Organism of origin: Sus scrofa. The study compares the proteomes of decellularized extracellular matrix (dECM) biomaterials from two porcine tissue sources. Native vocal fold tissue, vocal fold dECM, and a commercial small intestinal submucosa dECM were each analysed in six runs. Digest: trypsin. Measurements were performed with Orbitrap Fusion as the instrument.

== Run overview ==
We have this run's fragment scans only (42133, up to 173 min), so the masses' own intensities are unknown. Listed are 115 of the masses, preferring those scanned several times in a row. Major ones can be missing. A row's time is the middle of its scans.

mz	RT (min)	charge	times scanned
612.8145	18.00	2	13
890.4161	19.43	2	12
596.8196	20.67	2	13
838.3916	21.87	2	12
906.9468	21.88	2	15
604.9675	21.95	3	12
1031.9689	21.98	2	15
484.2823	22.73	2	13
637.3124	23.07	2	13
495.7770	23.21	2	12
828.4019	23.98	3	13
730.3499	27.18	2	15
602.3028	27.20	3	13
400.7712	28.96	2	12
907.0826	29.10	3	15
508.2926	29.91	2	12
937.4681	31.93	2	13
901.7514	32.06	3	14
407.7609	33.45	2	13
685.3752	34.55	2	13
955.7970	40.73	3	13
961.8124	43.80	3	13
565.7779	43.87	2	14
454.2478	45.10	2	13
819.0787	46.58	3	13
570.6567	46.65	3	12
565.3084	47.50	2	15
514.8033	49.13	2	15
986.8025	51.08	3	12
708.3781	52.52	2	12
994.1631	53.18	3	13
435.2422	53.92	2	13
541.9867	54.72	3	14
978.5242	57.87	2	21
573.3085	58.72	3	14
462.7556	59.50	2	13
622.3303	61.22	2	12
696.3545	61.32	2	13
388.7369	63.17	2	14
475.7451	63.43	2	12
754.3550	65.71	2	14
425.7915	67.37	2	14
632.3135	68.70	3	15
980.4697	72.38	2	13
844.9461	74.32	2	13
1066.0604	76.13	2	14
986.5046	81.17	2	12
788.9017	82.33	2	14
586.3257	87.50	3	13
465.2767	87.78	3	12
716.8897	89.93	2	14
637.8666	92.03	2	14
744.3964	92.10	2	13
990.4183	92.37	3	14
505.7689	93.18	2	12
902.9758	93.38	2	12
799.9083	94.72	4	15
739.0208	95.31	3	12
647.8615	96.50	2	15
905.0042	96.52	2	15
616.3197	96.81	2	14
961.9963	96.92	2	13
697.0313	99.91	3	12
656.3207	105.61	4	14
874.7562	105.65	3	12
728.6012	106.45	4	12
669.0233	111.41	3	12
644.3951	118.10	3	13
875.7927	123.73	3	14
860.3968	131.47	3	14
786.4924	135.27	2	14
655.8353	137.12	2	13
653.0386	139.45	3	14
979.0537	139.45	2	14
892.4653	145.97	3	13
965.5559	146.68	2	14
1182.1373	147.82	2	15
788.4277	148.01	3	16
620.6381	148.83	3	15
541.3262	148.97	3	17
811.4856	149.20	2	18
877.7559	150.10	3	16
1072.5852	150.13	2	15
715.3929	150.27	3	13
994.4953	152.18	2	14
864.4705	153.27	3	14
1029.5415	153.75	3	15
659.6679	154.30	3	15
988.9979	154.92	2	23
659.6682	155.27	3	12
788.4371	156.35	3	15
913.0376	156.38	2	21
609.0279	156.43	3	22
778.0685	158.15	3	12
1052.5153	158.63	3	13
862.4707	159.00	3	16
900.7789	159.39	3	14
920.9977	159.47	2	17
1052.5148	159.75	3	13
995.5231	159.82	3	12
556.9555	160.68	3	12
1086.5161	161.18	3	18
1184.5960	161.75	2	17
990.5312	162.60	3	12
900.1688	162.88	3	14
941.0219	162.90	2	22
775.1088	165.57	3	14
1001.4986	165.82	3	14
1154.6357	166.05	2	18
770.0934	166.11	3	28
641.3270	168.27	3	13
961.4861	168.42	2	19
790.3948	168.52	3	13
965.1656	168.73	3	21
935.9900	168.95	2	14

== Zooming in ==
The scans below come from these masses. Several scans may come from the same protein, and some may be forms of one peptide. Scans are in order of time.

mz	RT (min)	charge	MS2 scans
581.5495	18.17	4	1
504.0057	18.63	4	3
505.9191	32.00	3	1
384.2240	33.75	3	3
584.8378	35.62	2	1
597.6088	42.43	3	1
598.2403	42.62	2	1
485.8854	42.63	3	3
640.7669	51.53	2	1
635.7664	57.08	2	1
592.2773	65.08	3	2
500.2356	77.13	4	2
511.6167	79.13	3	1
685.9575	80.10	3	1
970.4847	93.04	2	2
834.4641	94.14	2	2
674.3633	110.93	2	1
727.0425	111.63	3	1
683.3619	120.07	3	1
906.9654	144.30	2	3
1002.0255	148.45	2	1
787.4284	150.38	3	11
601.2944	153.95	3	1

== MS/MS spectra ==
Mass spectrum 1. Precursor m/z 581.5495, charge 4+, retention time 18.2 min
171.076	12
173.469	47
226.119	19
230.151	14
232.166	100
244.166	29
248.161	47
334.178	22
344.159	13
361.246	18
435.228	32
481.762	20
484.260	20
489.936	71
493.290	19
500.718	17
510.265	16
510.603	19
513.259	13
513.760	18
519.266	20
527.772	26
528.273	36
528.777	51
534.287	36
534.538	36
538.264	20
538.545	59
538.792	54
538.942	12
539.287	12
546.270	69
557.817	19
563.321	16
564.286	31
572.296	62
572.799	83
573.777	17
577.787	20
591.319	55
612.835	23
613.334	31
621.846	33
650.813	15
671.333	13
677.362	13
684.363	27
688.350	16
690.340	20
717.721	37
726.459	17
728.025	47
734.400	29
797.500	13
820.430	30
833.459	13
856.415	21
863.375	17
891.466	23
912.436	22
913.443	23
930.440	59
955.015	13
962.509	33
Best candidate: GDPTKVEEPQQESTASAKPVPK [0.90]
Protein: Fetuin B (FETUB, F1SFI6)
Fragment assignments: [(244.166, "y2+"), (489.936, "y14+++"), (493.290, "y10++"), (538.545, "y20++++"), (538.792, "y20++++ isotope"), (557.817, "y11++"), (612.835, "y12-H2O++"), (613.334, "y12-NH3++"), (621.846, "y12++"), (677.362, "y13-NH3++"), (717.721, "y20+++"), (726.459, "y7+"), (734.400, "y14++"), (797.500, "y8+"), (856.415, "b8+")]

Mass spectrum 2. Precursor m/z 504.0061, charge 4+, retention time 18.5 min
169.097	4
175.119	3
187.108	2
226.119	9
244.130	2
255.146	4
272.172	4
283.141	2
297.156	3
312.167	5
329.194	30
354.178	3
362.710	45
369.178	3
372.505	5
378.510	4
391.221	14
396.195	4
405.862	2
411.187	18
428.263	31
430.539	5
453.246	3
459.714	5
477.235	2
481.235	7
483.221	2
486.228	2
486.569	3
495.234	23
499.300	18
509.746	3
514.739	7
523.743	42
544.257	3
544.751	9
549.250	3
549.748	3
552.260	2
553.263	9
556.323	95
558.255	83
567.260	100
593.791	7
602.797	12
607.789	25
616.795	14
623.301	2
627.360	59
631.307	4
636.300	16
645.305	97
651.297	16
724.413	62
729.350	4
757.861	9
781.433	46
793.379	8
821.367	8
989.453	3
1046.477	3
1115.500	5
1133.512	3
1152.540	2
Best candidate: no reliable match

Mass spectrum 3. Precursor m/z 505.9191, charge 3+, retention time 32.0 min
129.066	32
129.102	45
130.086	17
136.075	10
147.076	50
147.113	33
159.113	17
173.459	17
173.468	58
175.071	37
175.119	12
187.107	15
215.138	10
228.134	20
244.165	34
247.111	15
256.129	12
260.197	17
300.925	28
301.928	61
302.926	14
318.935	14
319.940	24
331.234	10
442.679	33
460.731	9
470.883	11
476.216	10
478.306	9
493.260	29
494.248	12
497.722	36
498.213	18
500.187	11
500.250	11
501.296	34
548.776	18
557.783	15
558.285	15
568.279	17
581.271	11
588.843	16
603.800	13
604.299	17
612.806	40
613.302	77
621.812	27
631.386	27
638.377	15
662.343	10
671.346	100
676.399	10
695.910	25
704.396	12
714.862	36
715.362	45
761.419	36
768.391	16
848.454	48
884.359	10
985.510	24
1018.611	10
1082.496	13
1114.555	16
Best candidate: SSVQEHSGPEFALK [0.99]
Protein: Ubiquinone biosynthesis O-methyltransferase, mitochondrial (COQ3, A0A8D1H6H0)
Fragment assignments: [(129.102, "y1-H2O+"), (130.086, "y1-NH3+"), (147.076, "a2+"), (147.113, "y1+"), (159.113, "internal-SV-CO"), (175.071, "b2+"), (187.107, "internal-SV"), (228.134, "internal-VQ"), (256.129, "b3-H2O+"), (260.197, "y2+"), (331.234, "y3+"), (478.306, "y4+"), (493.260, "y9++"), (500.250, "precursor-NH3+++"), (548.776, "y10-H2O++"), (557.783, "y10++"), (558.285, "y10++ isotope"), (612.806, "y11-H2O++"), (613.302, "y11-NH3++"), (621.812, "y11++"), (662.343, "y12-H2O++"), (671.346, "y12++"), (704.396, "y6+"), (714.862, "y13++"), (715.362, "y13++ isotope"), (761.419, "y7+"), (848.454, "y8+"), (985.510, "y9+"), (1114.555, "y10+")]

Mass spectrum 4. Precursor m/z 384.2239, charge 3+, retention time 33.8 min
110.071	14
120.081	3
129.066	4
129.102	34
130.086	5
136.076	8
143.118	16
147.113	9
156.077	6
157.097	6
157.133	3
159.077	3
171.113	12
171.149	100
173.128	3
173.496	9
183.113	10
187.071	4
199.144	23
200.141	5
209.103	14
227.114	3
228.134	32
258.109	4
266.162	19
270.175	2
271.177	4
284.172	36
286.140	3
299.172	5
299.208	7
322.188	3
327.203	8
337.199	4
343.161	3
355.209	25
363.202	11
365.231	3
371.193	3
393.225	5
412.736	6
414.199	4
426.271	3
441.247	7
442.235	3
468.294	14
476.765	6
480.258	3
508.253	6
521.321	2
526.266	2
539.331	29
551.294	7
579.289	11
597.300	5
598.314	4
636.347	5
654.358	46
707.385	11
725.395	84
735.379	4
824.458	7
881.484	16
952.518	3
Best candidate: unassigned

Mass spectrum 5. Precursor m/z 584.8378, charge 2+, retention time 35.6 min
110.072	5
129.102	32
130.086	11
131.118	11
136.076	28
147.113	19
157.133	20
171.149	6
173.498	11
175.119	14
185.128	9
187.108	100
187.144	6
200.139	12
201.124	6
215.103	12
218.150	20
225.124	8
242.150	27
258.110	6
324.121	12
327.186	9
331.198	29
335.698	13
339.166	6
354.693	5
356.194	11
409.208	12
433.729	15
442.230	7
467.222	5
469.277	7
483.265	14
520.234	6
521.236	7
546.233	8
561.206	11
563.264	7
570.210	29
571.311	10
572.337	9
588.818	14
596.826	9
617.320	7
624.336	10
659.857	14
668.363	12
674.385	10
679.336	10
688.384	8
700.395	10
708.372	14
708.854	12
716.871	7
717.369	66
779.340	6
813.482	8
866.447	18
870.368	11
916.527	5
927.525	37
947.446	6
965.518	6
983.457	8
Best candidate: LQNLQLQPSK [0.99]
Protein: Sterol carrier protein 2 (ZYG11B, A0A8D1AFX8)
Fragment assignments: [(129.102, "y1-H2O+"), (130.086, "y1-NH3+"), (147.113, "y1+"), (225.124, "b2-NH3+"), (242.150, "b2+"), (331.198, "y3+"), (339.166, "b3-NH3+"), (356.194, "b3+"), (442.230, "y4-NH3+"), (469.277, "b4+"), (572.337, "y5+"), (700.395, "y6+"), (813.482, "y7+"), (927.525, "y8+")]

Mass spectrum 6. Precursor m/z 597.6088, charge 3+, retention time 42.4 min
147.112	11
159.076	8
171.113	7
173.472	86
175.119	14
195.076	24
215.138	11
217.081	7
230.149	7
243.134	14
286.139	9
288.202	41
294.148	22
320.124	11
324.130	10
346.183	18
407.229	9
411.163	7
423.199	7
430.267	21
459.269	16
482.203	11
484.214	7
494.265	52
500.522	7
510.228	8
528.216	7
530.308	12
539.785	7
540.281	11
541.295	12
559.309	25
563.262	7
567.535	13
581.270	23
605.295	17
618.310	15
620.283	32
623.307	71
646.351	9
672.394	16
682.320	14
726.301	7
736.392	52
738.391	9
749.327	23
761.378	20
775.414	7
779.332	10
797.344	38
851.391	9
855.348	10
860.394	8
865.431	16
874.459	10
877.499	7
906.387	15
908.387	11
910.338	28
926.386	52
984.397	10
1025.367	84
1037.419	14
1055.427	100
Best candidate: ASGEHVTDEEIESIM[+15.9949]K [0.50]; ASGEHVTDEELESLM[+15.9949]K [0.50]
Leucine and isoleucine cannot be told apart here.
Protein: Troponin C, skeletal muscle (TNNC2, P02587)
Fragment assignments, taking the likeliest candidate: [(147.112, "y1+"), (159.076, "b2+"), (215.138, "internal-EI-CO"), (217.081, "internal-TD"), (230.149, "y2-CH4SO+"), (243.134, "internal-EI"), (294.148, "y2+"), (324.130, "internal-GEH"), (407.229, "y3+"), (411.163, "internal-SGEH"), (423.199, "internal-GEHV"), (430.267, "y4-CH4SO+"), (482.203, "b5+"), (494.265, "y4+"), (528.216, "b10++"), (559.309, "y5-CH4SO+"), (563.262, "b6-H2O+"), (581.270, "b6+"), (605.295, "y5-H2O+"), (623.307, "y5+"), (672.394, "y6-CH4SO+"), (682.320, "b7+"), (736.392, "y6+"), (749.327, "b14++"), (779.332, "b8-H2O+"), (797.344, "b8+"), (851.391, "y15-H2O++"), (860.394, "y15++"), (865.431, "y7+"), (908.387, "b9-H2O+"), (926.386, "b9+"), (1037.419, "b10-H2O+"), (1055.427, "b10+")]
Looks chimeric with: GIDC[+58.0055]EC[+58.0055]LGGGR, charge 2, m/z 598.24; its peaks: b2+ 171.113, y1+ 175.119, b3+ 286.139, y4+ 346.183, y5+ 459.269, y6+ 620.283, y8+ 910.338, y9+ 1025.367

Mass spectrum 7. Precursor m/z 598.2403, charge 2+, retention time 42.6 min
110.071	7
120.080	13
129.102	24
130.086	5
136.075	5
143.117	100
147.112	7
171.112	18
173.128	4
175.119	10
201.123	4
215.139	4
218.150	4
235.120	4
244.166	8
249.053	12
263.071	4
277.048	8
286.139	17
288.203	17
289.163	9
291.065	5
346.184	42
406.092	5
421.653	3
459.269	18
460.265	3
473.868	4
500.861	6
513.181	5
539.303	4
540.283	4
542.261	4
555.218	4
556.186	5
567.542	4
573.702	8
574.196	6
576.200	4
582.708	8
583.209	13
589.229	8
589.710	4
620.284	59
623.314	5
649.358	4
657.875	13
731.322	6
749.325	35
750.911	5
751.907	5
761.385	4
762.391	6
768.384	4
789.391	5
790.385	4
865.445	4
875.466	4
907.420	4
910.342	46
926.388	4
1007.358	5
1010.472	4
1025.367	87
Best candidate: GIDC[+58.0055]EC[+58.0055]LGGGR [0.99]
Protein: 14 kDa phosphohistidine phosphatase (PHPT1, P59083)
Fragment assignments: [(143.117, "a2+"), (171.112, "b2+"), (175.119, "y1+"), (249.053, "internal-DC[+58.0055]-CO"), (263.071, "internal-C[+58.0055]E-CO"), (277.048, "internal-DC[+58.0055]"), (286.139, "b3+"), (289.163, "y3+"), (291.065, "internal-C[+58.0055]E"), (346.184, "y4+"), (406.092, "internal-DC[+58.0055]E"), (459.269, "y5+"), (513.181, "y9++"), (576.200, "b5+"), (589.229, "precursor-H2O++"), (620.284, "y6+"), (731.322, "y7-H2O+"), (749.325, "y7+"), (910.342, "y8+"), (1007.358, "y9-H2O+"), (1025.367, "y9+")]

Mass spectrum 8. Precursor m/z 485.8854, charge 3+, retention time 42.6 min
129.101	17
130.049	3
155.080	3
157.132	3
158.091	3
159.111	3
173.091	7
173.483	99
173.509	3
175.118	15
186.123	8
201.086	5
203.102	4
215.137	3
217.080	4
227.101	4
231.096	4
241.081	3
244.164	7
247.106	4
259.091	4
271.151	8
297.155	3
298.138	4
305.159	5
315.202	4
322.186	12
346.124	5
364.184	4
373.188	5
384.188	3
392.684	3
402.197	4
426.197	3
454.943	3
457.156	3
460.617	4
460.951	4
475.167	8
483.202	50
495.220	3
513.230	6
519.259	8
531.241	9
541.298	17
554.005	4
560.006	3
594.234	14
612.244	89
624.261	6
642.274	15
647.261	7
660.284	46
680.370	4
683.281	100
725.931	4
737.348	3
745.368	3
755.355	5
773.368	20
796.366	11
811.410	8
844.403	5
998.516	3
Best candidate: GKSEEELAEC[+58.0055]FR [0.99]
Protein: Troponin C, skeletal muscle (TNNC2, P02587)
Fragment assignments: [(158.091, "y1-NH3+"), (173.091, "internal-AE-CO"), (175.118, "y1+"), (186.123, "b2+"), (201.086, "internal-AE"), (217.080, "internal-SE"), (231.096, "internal-EE-CO"), (241.081, "internal-EE-H2O"), (259.091, "internal-EE"), (305.159, "y2-NH3+"), (322.186, "y2+"), (346.124, "internal-SEE"), (384.188, "b4-H2O+"), (402.197, "b4+"), (475.167, "internal-SEEE"), (483.202, "y3+"), (513.230, "b5-H2O+"), (531.241, "b5+"), (594.234, "y4-H2O+"), (612.244, "y4+"), (642.274, "b6-H2O+"), (660.284, "b6+"), (683.281, "y5+"), (745.368, "a7+"), (755.355, "b7-H2O+"), (773.368, "b7+"), (796.366, "y6+"), (844.403, "b8+")]

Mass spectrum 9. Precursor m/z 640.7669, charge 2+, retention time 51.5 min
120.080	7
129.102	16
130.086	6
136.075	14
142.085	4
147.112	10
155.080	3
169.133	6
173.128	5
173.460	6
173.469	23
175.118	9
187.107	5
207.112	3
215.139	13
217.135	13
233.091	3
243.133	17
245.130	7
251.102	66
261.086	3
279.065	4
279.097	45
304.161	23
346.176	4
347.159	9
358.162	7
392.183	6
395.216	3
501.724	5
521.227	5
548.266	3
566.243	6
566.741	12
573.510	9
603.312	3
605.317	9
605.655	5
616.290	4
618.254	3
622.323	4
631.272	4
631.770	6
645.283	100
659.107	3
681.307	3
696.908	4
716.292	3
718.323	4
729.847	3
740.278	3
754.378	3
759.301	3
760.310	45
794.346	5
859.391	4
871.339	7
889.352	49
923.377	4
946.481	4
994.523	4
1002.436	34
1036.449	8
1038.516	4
Best candidate: N[+0.9840]YLEDPEDER [0.98]
Protein: Calcium-transporting ATPase (A0A8D0TBQ1)
Fragment assignments: [(136.075, "Imm-Y"), (175.118, "y1+"), (215.139, "internal-LE-CO"), (243.133, "internal-LE"), (251.102, "a2+"), (261.086, "b2-H2O+"), (279.097, "b2+"), (304.161, "y2+"), (358.162, "internal-LED"), (392.183, "b3+"), (501.724, "y8++"), (521.227, "b4+"), (645.283, "y5+"), (760.310, "y6+"), (871.339, "y7-H2O+"), (889.352, "y7+"), (1002.436, "y8+")]

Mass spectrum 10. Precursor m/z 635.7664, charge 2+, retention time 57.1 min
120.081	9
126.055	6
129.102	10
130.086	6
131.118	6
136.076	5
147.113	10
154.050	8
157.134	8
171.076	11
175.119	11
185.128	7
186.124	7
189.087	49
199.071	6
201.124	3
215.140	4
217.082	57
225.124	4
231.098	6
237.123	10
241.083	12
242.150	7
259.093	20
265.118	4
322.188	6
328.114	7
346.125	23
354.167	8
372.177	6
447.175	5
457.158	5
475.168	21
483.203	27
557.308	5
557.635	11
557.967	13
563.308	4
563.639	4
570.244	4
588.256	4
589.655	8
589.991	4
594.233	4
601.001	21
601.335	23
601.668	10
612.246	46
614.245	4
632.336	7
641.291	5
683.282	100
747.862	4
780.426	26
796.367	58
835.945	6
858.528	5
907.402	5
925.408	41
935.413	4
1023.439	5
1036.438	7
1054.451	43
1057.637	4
Compared with scan 8, this peptide measures about 185.12 Da lighter. Recurring here: that scan's y1+, y2+, y3+, y4+, y5+ and y6+. Shifted by that mass: scan 8's b4+ to 217.082 (b2+ here), b5+ to 346.125 (b3+ here), b6+ to 475.168 (b4+ here), b7+ to 588.256 (b5+ here).
Best candidate: SEEELAEC[+58.0055]FR [0.99]
Protein: Troponin C, skeletal muscle (TNNC2, P02587)
Fragment assignments: [(120.081, "Imm-F"), (157.134, "internal-LA-CO"), (175.119, "y1+"), (185.128, "internal-LA"), (189.087, "a2+"), (199.071, "b2-H2O+"), (217.082, "b2+"), (231.098, "internal-EE-CO"), (241.083, "internal-EE-H2O"), (259.093, "internal-EE"), (322.188, "y2+"), (328.114, "b3-H2O+"), (346.125, "b3+"), (354.167, "internal-EEL-H2O"), (372.177, "internal-EEL"), (447.175, "a4+"), (457.158, "b4-H2O+"), (475.168, "b4+"), (483.203, "y3+"), (570.244, "b5-H2O+"), (588.256, "b5+"), (594.233, "y4-H2O+"), (612.246, "y4+"), (683.282, "y5+"), (796.367, "y6+"), (907.402, "y7-H2O+"), (925.408, "y7+"), (1036.438, "y8-H2O+"), (1054.451, "y8+")]

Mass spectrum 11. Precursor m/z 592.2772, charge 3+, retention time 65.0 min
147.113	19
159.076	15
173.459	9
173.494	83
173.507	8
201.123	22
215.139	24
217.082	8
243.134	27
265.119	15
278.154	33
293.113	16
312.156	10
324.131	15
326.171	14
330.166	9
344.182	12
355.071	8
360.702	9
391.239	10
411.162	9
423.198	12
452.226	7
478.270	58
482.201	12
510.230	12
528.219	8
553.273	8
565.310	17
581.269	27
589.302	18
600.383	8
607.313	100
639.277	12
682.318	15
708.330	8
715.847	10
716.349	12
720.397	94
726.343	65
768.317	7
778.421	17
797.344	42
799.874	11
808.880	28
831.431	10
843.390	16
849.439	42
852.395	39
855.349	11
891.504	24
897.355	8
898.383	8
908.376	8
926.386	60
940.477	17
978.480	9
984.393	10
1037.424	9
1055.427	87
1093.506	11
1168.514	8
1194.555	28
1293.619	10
Best candidate: ASGEHVTDEEIESIMK [0.50]; ASGEHVTDEELESLMK [0.50]
Leucine and isoleucine cannot be told apart here.
Protein: Troponin C, skeletal muscle (TNNC2, P02587)
Fragment assignments, taking the likeliest candidate: [(147.113, "y1+"), (159.076, "b2+"), (201.123, "internal-VT"), (215.139, "internal-EI-CO"), (217.082, "internal-TD"), (243.134, "internal-EI"), (278.154, "y2+"), (312.156, "internal-IES-H2O"), (324.131, "internal-GEH"), (330.166, "internal-IES"), (360.702, "y6++"), (391.239, "y3+"), (411.162, "internal-SGEH"), (423.198, "internal-GEHV"), (478.270, "y4+"), (482.201, "b5+"), (528.219, "b10++"), (553.273, "a6+"), (581.269, "b6+"), (589.302, "y5-H2O+"), (607.313, "y5+"), (682.318, "b7+"), (715.847, "y12++"), (716.349, "y12++ isotope"), (720.397, "y6+"), (797.344, "b8+"), (799.874, "y14-H2O++"), (808.880, "y14++"), (831.431, "y7-H2O+"), (843.390, "y15-H2O++"), (849.439, "y7+"), (852.395, "y15++"), (908.376, "b9-H2O+"), (926.386, "b9+"), (978.480, "y8+"), (1037.424, "b10-H2O+"), (1055.427, "b10+"), (1093.506, "y9+"), (1168.514, "b11+"), (1194.555, "y10+"), (1293.619, "y11+")]
Looks chimeric with: YEINVLYNR, charge 2, m/z 592.31; its peaks: b2+ 293.113, y3+ 452.226, y4+ 565.310, y6+ 778.421, y7+ 891.504

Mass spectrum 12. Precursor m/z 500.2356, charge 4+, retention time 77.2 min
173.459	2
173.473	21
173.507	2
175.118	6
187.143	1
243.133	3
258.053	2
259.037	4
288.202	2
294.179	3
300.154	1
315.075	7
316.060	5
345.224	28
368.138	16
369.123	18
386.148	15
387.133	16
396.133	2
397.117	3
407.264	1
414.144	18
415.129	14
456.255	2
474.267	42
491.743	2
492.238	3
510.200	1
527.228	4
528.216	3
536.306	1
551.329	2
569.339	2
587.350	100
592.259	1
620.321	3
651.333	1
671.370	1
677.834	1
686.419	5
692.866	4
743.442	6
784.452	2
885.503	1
Best candidate: DGDKNNDGRIDFDEFLK [0.90]
Protein: Troponin C, skeletal muscle (TNNC2, P02587)
Fragment assignments: [(407.264, "y3+"), (536.306, "y4+"), (620.321, "y10++"), (651.333, "y5+"), (677.834, "y11++")]

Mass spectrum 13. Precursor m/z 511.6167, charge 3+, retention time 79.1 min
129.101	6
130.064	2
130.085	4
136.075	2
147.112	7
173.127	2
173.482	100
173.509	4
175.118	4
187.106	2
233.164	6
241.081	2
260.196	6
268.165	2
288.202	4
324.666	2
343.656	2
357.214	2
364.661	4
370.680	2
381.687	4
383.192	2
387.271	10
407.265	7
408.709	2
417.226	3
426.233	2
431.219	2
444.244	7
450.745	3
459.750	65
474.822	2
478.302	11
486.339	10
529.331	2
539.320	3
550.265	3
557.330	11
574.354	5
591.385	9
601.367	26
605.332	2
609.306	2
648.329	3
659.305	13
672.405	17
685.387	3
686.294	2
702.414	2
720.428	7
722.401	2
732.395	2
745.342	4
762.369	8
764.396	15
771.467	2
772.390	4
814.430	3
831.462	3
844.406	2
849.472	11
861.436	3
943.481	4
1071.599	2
Best candidate: NPIHWNVADVVIR [0.99]
Protein: Dolichyl-diphosphooligosaccharide--protein glycosyltransferase subunit 2 (RPN2, Q9GL01)
Fragment assignments: [(175.118, "y1+"), (288.202, "y2+"), (324.666, "b5++"), (381.687, "b6++"), (387.271, "y3+"), (431.219, "b7++"), (486.339, "y4+"), (601.367, "y5+"), (648.329, "b5+"), (672.405, "y6+"), (745.342, "b6-NH3+"), (762.369, "b6+"), (771.467, "y7+"), (844.406, "b7-NH3+"), (861.436, "b7+"), (1071.599, "y9+")]
Looks chimeric with: KVESLQEEIAFLK, charge 3, m/z 511.96; its peaks: y1+ 147.112, y2+ 260.196, b3+ 357.214, y3+ 407.265, b4+ 444.244, y4+ 478.302, b5+ 557.330, y5+ 591.385, b6+ 685.387, y6+ 720.428, b7+ 814.430, y7+ 849.472

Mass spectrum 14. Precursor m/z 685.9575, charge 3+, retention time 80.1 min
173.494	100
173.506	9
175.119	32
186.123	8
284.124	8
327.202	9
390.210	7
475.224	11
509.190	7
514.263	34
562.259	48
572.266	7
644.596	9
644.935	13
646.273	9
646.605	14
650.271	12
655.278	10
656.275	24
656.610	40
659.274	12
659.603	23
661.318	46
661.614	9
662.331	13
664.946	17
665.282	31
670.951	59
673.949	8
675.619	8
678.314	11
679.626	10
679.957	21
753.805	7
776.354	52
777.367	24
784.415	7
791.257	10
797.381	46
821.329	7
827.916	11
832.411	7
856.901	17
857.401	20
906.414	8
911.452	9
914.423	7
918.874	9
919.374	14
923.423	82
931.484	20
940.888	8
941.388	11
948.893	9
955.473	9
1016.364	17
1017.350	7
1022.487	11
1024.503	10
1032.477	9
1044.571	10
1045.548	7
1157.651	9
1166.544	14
Best candidate: unassigned

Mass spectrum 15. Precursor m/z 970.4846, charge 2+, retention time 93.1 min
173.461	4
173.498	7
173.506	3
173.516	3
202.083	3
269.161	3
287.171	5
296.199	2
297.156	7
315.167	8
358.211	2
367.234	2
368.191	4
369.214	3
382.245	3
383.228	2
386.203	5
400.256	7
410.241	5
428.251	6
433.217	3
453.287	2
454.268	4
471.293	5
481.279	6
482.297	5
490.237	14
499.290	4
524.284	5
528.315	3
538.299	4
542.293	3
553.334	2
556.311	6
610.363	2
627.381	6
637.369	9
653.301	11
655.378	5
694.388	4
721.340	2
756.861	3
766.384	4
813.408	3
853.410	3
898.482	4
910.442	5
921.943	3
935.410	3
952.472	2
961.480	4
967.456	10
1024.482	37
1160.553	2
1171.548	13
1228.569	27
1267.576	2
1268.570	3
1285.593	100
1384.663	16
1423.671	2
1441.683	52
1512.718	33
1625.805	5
Best candidate: GGSLLAGVGGFGGGSLYGGGGSR [0.99]
Protein: Keratin 15 (KRT15, A0A8D1U7B0) (or a close relative)
Fragment assignments: [(202.083, "b3+"), (287.171, "a4+"), (297.156, "b4-H2O+"), (315.167, "b4+"), (400.256, "a5+"), (410.241, "b5-H2O+"), (428.251, "b5+"), (433.217, "y5+"), (471.293, "a6+"), (481.279, "b6-H2O+"), (490.237, "y6+"), (499.290, "b6+"), (528.315, "a7+"), (538.299, "b7-H2O+"), (556.311, "b7+"), (627.381, "a8+"), (637.369, "b8-H2O+"), (653.301, "y7+"), (655.378, "b8+"), (694.388, "b9-H2O+"), (721.340, "y17++"), (756.861, "y18++"), (766.384, "y8+"), (813.408, "y19++"), (853.410, "y9+"), (898.482, "b11-H2O+"), (910.442, "y10+"), (961.480, "precursor-H2O++"), (967.456, "y11+"), (1024.482, "y12+"), (1171.548, "y13+"), (1228.569, "y14+"), (1267.576, "y15-H2O+"), (1268.570, "y15-NH3+"), (1285.593, "y15+"), (1384.663, "y16+"), (1423.671, "y17-H2O+"), (1441.683, "y17+"), (1512.718, "y18+"), (1625.805, "y19+")]

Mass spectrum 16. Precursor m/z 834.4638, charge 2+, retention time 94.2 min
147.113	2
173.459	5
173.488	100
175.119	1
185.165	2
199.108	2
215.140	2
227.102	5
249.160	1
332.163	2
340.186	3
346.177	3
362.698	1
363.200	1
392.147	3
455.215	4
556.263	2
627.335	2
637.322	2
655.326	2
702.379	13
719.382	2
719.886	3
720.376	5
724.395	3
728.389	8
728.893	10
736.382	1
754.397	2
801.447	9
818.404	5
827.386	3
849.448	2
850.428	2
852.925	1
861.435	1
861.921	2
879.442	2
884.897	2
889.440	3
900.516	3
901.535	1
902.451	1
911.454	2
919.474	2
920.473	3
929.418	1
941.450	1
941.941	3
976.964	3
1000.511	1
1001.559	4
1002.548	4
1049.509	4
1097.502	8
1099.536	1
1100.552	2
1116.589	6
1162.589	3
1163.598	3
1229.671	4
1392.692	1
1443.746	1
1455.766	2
Best candidate: LVPELDTVVPLESTR [0.99]
Protein: Propionyl-CoA carboxylase beta chain, mitochondrial (PCCB, P79384)
Fragment assignments: [(175.119, "y1+"), (185.165, "a2+"), (340.186, "internal-PEL"), (363.200, "y3+"), (455.215, "internal-PELD"), (556.263, "internal-PELDT"), (655.326, "internal-PELDTV"), (702.379, "y6+"), (719.382, "y13-H2O++"), (728.389, "y13++"), (728.893, "y13++ isotope"), (801.447, "y7+"), (900.516, "y8+"), (1001.559, "y9+"), (1116.589, "y10+"), (1229.671, "y11+"), (1455.766, "y13+")]

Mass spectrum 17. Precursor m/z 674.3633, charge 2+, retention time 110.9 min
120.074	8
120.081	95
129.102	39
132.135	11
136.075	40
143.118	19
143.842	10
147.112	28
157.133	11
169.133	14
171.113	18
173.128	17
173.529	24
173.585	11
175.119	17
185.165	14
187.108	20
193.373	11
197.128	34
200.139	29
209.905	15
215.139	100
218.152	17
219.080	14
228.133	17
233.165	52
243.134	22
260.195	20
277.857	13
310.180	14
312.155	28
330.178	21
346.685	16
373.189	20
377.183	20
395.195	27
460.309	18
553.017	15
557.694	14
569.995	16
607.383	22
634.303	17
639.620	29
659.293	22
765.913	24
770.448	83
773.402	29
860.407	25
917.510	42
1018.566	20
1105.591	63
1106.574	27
Best candidate: ELSTFYFSIIK [0.99]
Protein: Isoleucine--tRNA ligase, mitochondrial (A0A8D1VQX1)
Fragment assignments: [(120.081, "Imm-F"), (129.102, "y1-H2O+"), (136.075, "Imm-Y"), (147.112, "y1+"), (215.139, "a2+"), (243.134, "b2+"), (260.195, "y2+"), (312.155, "b3-H2O+"), (460.309, "y4+"), (607.383, "y5+"), (770.448, "y6+"), (917.510, "y7+"), (1018.566, "y8+"), (1105.591, "y9+")]

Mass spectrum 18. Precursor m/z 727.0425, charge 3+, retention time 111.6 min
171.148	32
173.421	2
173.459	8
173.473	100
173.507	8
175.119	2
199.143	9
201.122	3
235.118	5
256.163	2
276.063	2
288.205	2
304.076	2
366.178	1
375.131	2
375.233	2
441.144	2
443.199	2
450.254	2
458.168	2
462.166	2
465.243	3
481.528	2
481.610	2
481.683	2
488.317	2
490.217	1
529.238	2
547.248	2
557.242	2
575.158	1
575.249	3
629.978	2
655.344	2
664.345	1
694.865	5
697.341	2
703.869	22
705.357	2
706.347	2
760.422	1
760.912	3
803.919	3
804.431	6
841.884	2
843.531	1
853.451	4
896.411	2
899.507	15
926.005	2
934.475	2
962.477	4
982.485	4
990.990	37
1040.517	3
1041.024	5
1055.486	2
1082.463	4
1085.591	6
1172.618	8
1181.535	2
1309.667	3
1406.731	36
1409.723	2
Best candidate: VVGGC[+58.0055]VSIPHSWPWQISLR [0.99]
Protein: Plasminogen (PLG, P06867)
Fragment assignments: [(171.148, "a2+"), (175.119, "y1+"), (199.143, "b2+"), (201.122, "internal-SI"), (235.118, "internal-PH"), (256.163, "b3+"), (276.063, "internal-GGC[+58.0055]"), (288.205, "y2+"), (375.131, "internal-VGGC[+58.0055]"), (375.233, "y3+"), (450.254, "y7++"), (488.317, "y4+"), (655.344, "y10++"), (694.865, "y11-H2O++"), (703.869, "y11++"), (760.422, "y12++"), (803.919, "y13++"), (853.451, "y14++"), (899.507, "y7+"), (962.477, "y16++"), (982.485, "y17-NH3++"), (990.990, "y17++"), (1040.517, "y18++"), (1041.024, "y18++ isotope"), (1085.591, "y8+"), (1172.618, "y9+"), (1309.667, "y10+"), (1406.731, "y11+")]

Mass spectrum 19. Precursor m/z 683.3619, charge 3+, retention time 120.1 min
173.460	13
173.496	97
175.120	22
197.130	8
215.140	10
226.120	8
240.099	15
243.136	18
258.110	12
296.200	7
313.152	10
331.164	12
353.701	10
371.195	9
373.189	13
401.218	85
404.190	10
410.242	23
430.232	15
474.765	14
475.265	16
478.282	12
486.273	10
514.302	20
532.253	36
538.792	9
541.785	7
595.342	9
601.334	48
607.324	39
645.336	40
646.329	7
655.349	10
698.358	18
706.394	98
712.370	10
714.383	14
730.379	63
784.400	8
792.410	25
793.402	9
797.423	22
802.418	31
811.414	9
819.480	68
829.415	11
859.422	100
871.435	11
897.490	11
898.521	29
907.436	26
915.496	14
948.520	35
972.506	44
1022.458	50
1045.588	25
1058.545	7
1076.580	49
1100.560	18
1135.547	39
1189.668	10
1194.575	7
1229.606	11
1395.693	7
Best candidate: HQLVEVIEQLEESLPER [0.99]
Protein: IF rod domain-containing protein (A0A8D1IC22)
Fragment assignments: [(175.120, "y1+"), (215.140, "internal-IE-CO"), (240.099, "internal-EQ-H2O"), (243.136, "internal-IE"), (258.110, "internal-EQ"), (353.701, "b6++"), (371.195, "internal-IEQ"), (401.218, "y3+"), (410.242, "b7++"), (474.765, "b8++"), (475.265, "b8++ isotope"), (478.282, "b4+"), (514.302, "y4+"), (538.792, "b9++"), (541.785, "y9-H2O++"), (595.342, "b10++"), (601.334, "y5+"), (607.324, "b5+"), (706.394, "b6+"), (712.370, "y6-H2O+"), (730.379, "y6+"), (819.480, "b7+"), (859.422, "y7+"), (948.520, "b8+"), (972.506, "y8+"), (1076.580, "b9+"), (1100.560, "y9+"), (1189.668, "b10+"), (1229.606, "y10+")]
Looks chimeric with: TTQVPQFILDDFIQNDR, charge 3, m/z 684.01; its peaks: b3+ 331.164, y3+ 404.190, b4+ 430.232, y4+ 532.253, y5+ 645.336, b6+ 655.349, y6+ 792.410, b7+ 802.418, y7+ 907.436, b8+ 915.496, y8+ 1022.458, y9+ 1135.547, y11+ 1395.693

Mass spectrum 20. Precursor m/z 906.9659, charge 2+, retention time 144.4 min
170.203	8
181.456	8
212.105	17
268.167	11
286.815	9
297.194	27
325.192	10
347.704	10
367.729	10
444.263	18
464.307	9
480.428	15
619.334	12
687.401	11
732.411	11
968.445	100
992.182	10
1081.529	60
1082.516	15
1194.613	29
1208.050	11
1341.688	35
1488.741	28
Best candidate: GPGLFFILPC[+58.0055]TDSFIK [0.90]
Protein: Stomatin (STOM, A0A4X1UP22)
Fragment assignments: [(212.105, "b3+"), (268.167, "internal-PGL"), (297.194, "a4+"), (325.192, "b4+"), (619.334, "b6+"), (732.411, "b7+"), (968.445, "y8+"), (1081.529, "y9+"), (1194.613, "y10+"), (1341.688, "y11+"), (1488.741, "y12+")]

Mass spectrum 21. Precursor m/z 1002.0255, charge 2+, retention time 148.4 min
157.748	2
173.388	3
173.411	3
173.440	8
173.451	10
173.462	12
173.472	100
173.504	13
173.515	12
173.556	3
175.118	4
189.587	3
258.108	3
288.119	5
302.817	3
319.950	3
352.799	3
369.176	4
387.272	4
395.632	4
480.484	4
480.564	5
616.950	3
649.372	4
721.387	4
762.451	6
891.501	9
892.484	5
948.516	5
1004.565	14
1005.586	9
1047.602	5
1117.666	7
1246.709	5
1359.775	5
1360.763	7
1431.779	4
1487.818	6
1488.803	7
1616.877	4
Best candidate: TGEVEGANQLLELFDLVR [0.99]
Protein: Magnesium-dependent phosphatase 1 (MDP1, A0A8D1ZDD5)
Fragment assignments: [(175.118, "y1+"), (258.108, "internal-EGA"), (288.119, "b3+"), (369.176, "b4-H2O+"), (387.272, "y3+"), (649.372, "y5+"), (762.451, "y6+"), (891.501, "y7+"), (1004.565, "y8+"), (1117.666, "y9+"), (1359.775, "y11+"), (1487.818, "y13+"), (1616.877, "y14+")]

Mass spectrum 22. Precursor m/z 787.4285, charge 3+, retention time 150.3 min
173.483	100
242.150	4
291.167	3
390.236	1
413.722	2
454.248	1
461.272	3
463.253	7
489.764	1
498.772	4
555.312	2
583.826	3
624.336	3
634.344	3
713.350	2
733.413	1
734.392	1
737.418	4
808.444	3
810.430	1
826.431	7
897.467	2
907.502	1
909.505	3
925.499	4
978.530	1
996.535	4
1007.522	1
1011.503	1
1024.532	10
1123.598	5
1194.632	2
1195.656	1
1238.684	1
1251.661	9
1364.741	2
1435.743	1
Best candidate: LQTDSPALVALGAVDTALYAVGSK [0.99]
Protein: C4a anaphylatoxin (A0A8D1JAI8)
Fragment assignments: [(242.150, "b2+"), (291.167, "y3+"), (390.236, "y4+"), (461.272, "y5+"), (624.336, "y6+"), (713.350, "b7+"), (737.418, "y7+"), (826.431, "b8+"), (909.505, "y9+"), (925.499, "b9+"), (978.530, "b10-H2O+"), (996.535, "b10+"), (1024.532, "y10+"), (1123.598, "y11+"), (1194.632, "y12+"), (1251.661, "y13+"), (1364.741, "y14+")]

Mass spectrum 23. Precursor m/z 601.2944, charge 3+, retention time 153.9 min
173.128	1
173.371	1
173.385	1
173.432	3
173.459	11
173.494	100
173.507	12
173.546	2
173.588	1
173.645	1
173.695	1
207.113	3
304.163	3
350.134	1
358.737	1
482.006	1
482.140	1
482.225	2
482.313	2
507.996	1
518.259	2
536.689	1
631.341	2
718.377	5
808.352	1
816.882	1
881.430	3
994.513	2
Best candidate: AYDMVDIIYSIVDER [0.90]
Protein: Propionyl-CoA carboxylase beta chain, mitochondrial (PCCB, P79384)
Fragment assignments: [(207.113, "a2+"), (304.163, "y2+"), (350.134, "b3+"), (518.259, "y4+"), (631.341, "y5+"), (718.377, "y6+"), (808.352, "b7+"), (881.430, "y7+"), (994.513, "y8+")]

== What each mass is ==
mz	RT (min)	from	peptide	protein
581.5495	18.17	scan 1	GDPTKVEEPQQESTASAKPVPK	FETUB
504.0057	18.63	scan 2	unassigned	-
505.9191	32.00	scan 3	SSVQEHSGPEFALK	COQ3
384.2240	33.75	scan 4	unassigned	-
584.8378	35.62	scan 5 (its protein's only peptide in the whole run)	LQNLQLQPSK	ZYG11B (rests on one peptide)
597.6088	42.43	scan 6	ASGEHVTDEEIESIM[+15.9949]K (I or L uncertain)	TNNC2
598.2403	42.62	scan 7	GIDC[+58.0055]EC[+58.0055]LGGGR	PHPT1
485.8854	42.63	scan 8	GKSEEELAEC[+58.0055]FR	TNNC2
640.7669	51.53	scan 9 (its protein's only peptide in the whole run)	N[+0.9840]YLEDPEDER	Calcium-transporting ATPase (A0A8D0TBQ1) (rests on one peptide)
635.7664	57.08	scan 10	SEEELAEC[+58.0055]FR	TNNC2
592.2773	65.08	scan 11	ASGEHVTDEEIESIMK (I or L uncertain)	TNNC2
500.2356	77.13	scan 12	DGDKNNDGRIDFDEFLK	TNNC2
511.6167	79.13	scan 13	NPIHWNVADVVIR	RPN2
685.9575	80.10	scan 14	unassigned	-
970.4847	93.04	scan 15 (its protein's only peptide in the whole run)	GGSLLAGVGGFGGGSLYGGGGSR	KRT15 (or a close relative) (rests on one peptide)
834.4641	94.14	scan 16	LVPELDTVVPLESTR	PCCB
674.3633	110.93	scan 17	ELSTFYFSIIK	Isoleucine--tRNA ligase, mitochondrial (A0A8D1VQX1)
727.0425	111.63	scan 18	VVGGC[+58.0055]VSIPHSWPWQISLR	PLG
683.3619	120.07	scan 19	HQLVEVIEQLEESLPER	IF rod domain-containing protein (A0A8D1IC22)
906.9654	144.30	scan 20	GPGLFFILPC[+58.0055]TDSFIK	STOM
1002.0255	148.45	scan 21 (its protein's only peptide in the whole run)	TGEVEGANQLLELFDLVR	MDP1 (rests on one peptide)
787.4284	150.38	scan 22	LQTDSPALVALGAVDTALYAVGSK	C4a anaphylatoxin (A0A8D1JAI8)
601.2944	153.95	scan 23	AYDMVDIIYSIVDER	PCCB

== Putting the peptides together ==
- Scans 6, 8, 10, 11 and 12: 4 peptides of Troponin C, skeletal muscle (TNNC2, P02587). These scans cover residues 89-100 and 121-153 of its 159 residues.
- Scans 16 and 23: 2 peptides of Propionyl-CoA carboxylase beta chain, mitochondrial (PCCB, P79384). These scans cover residues 298-327 of its 539 residues.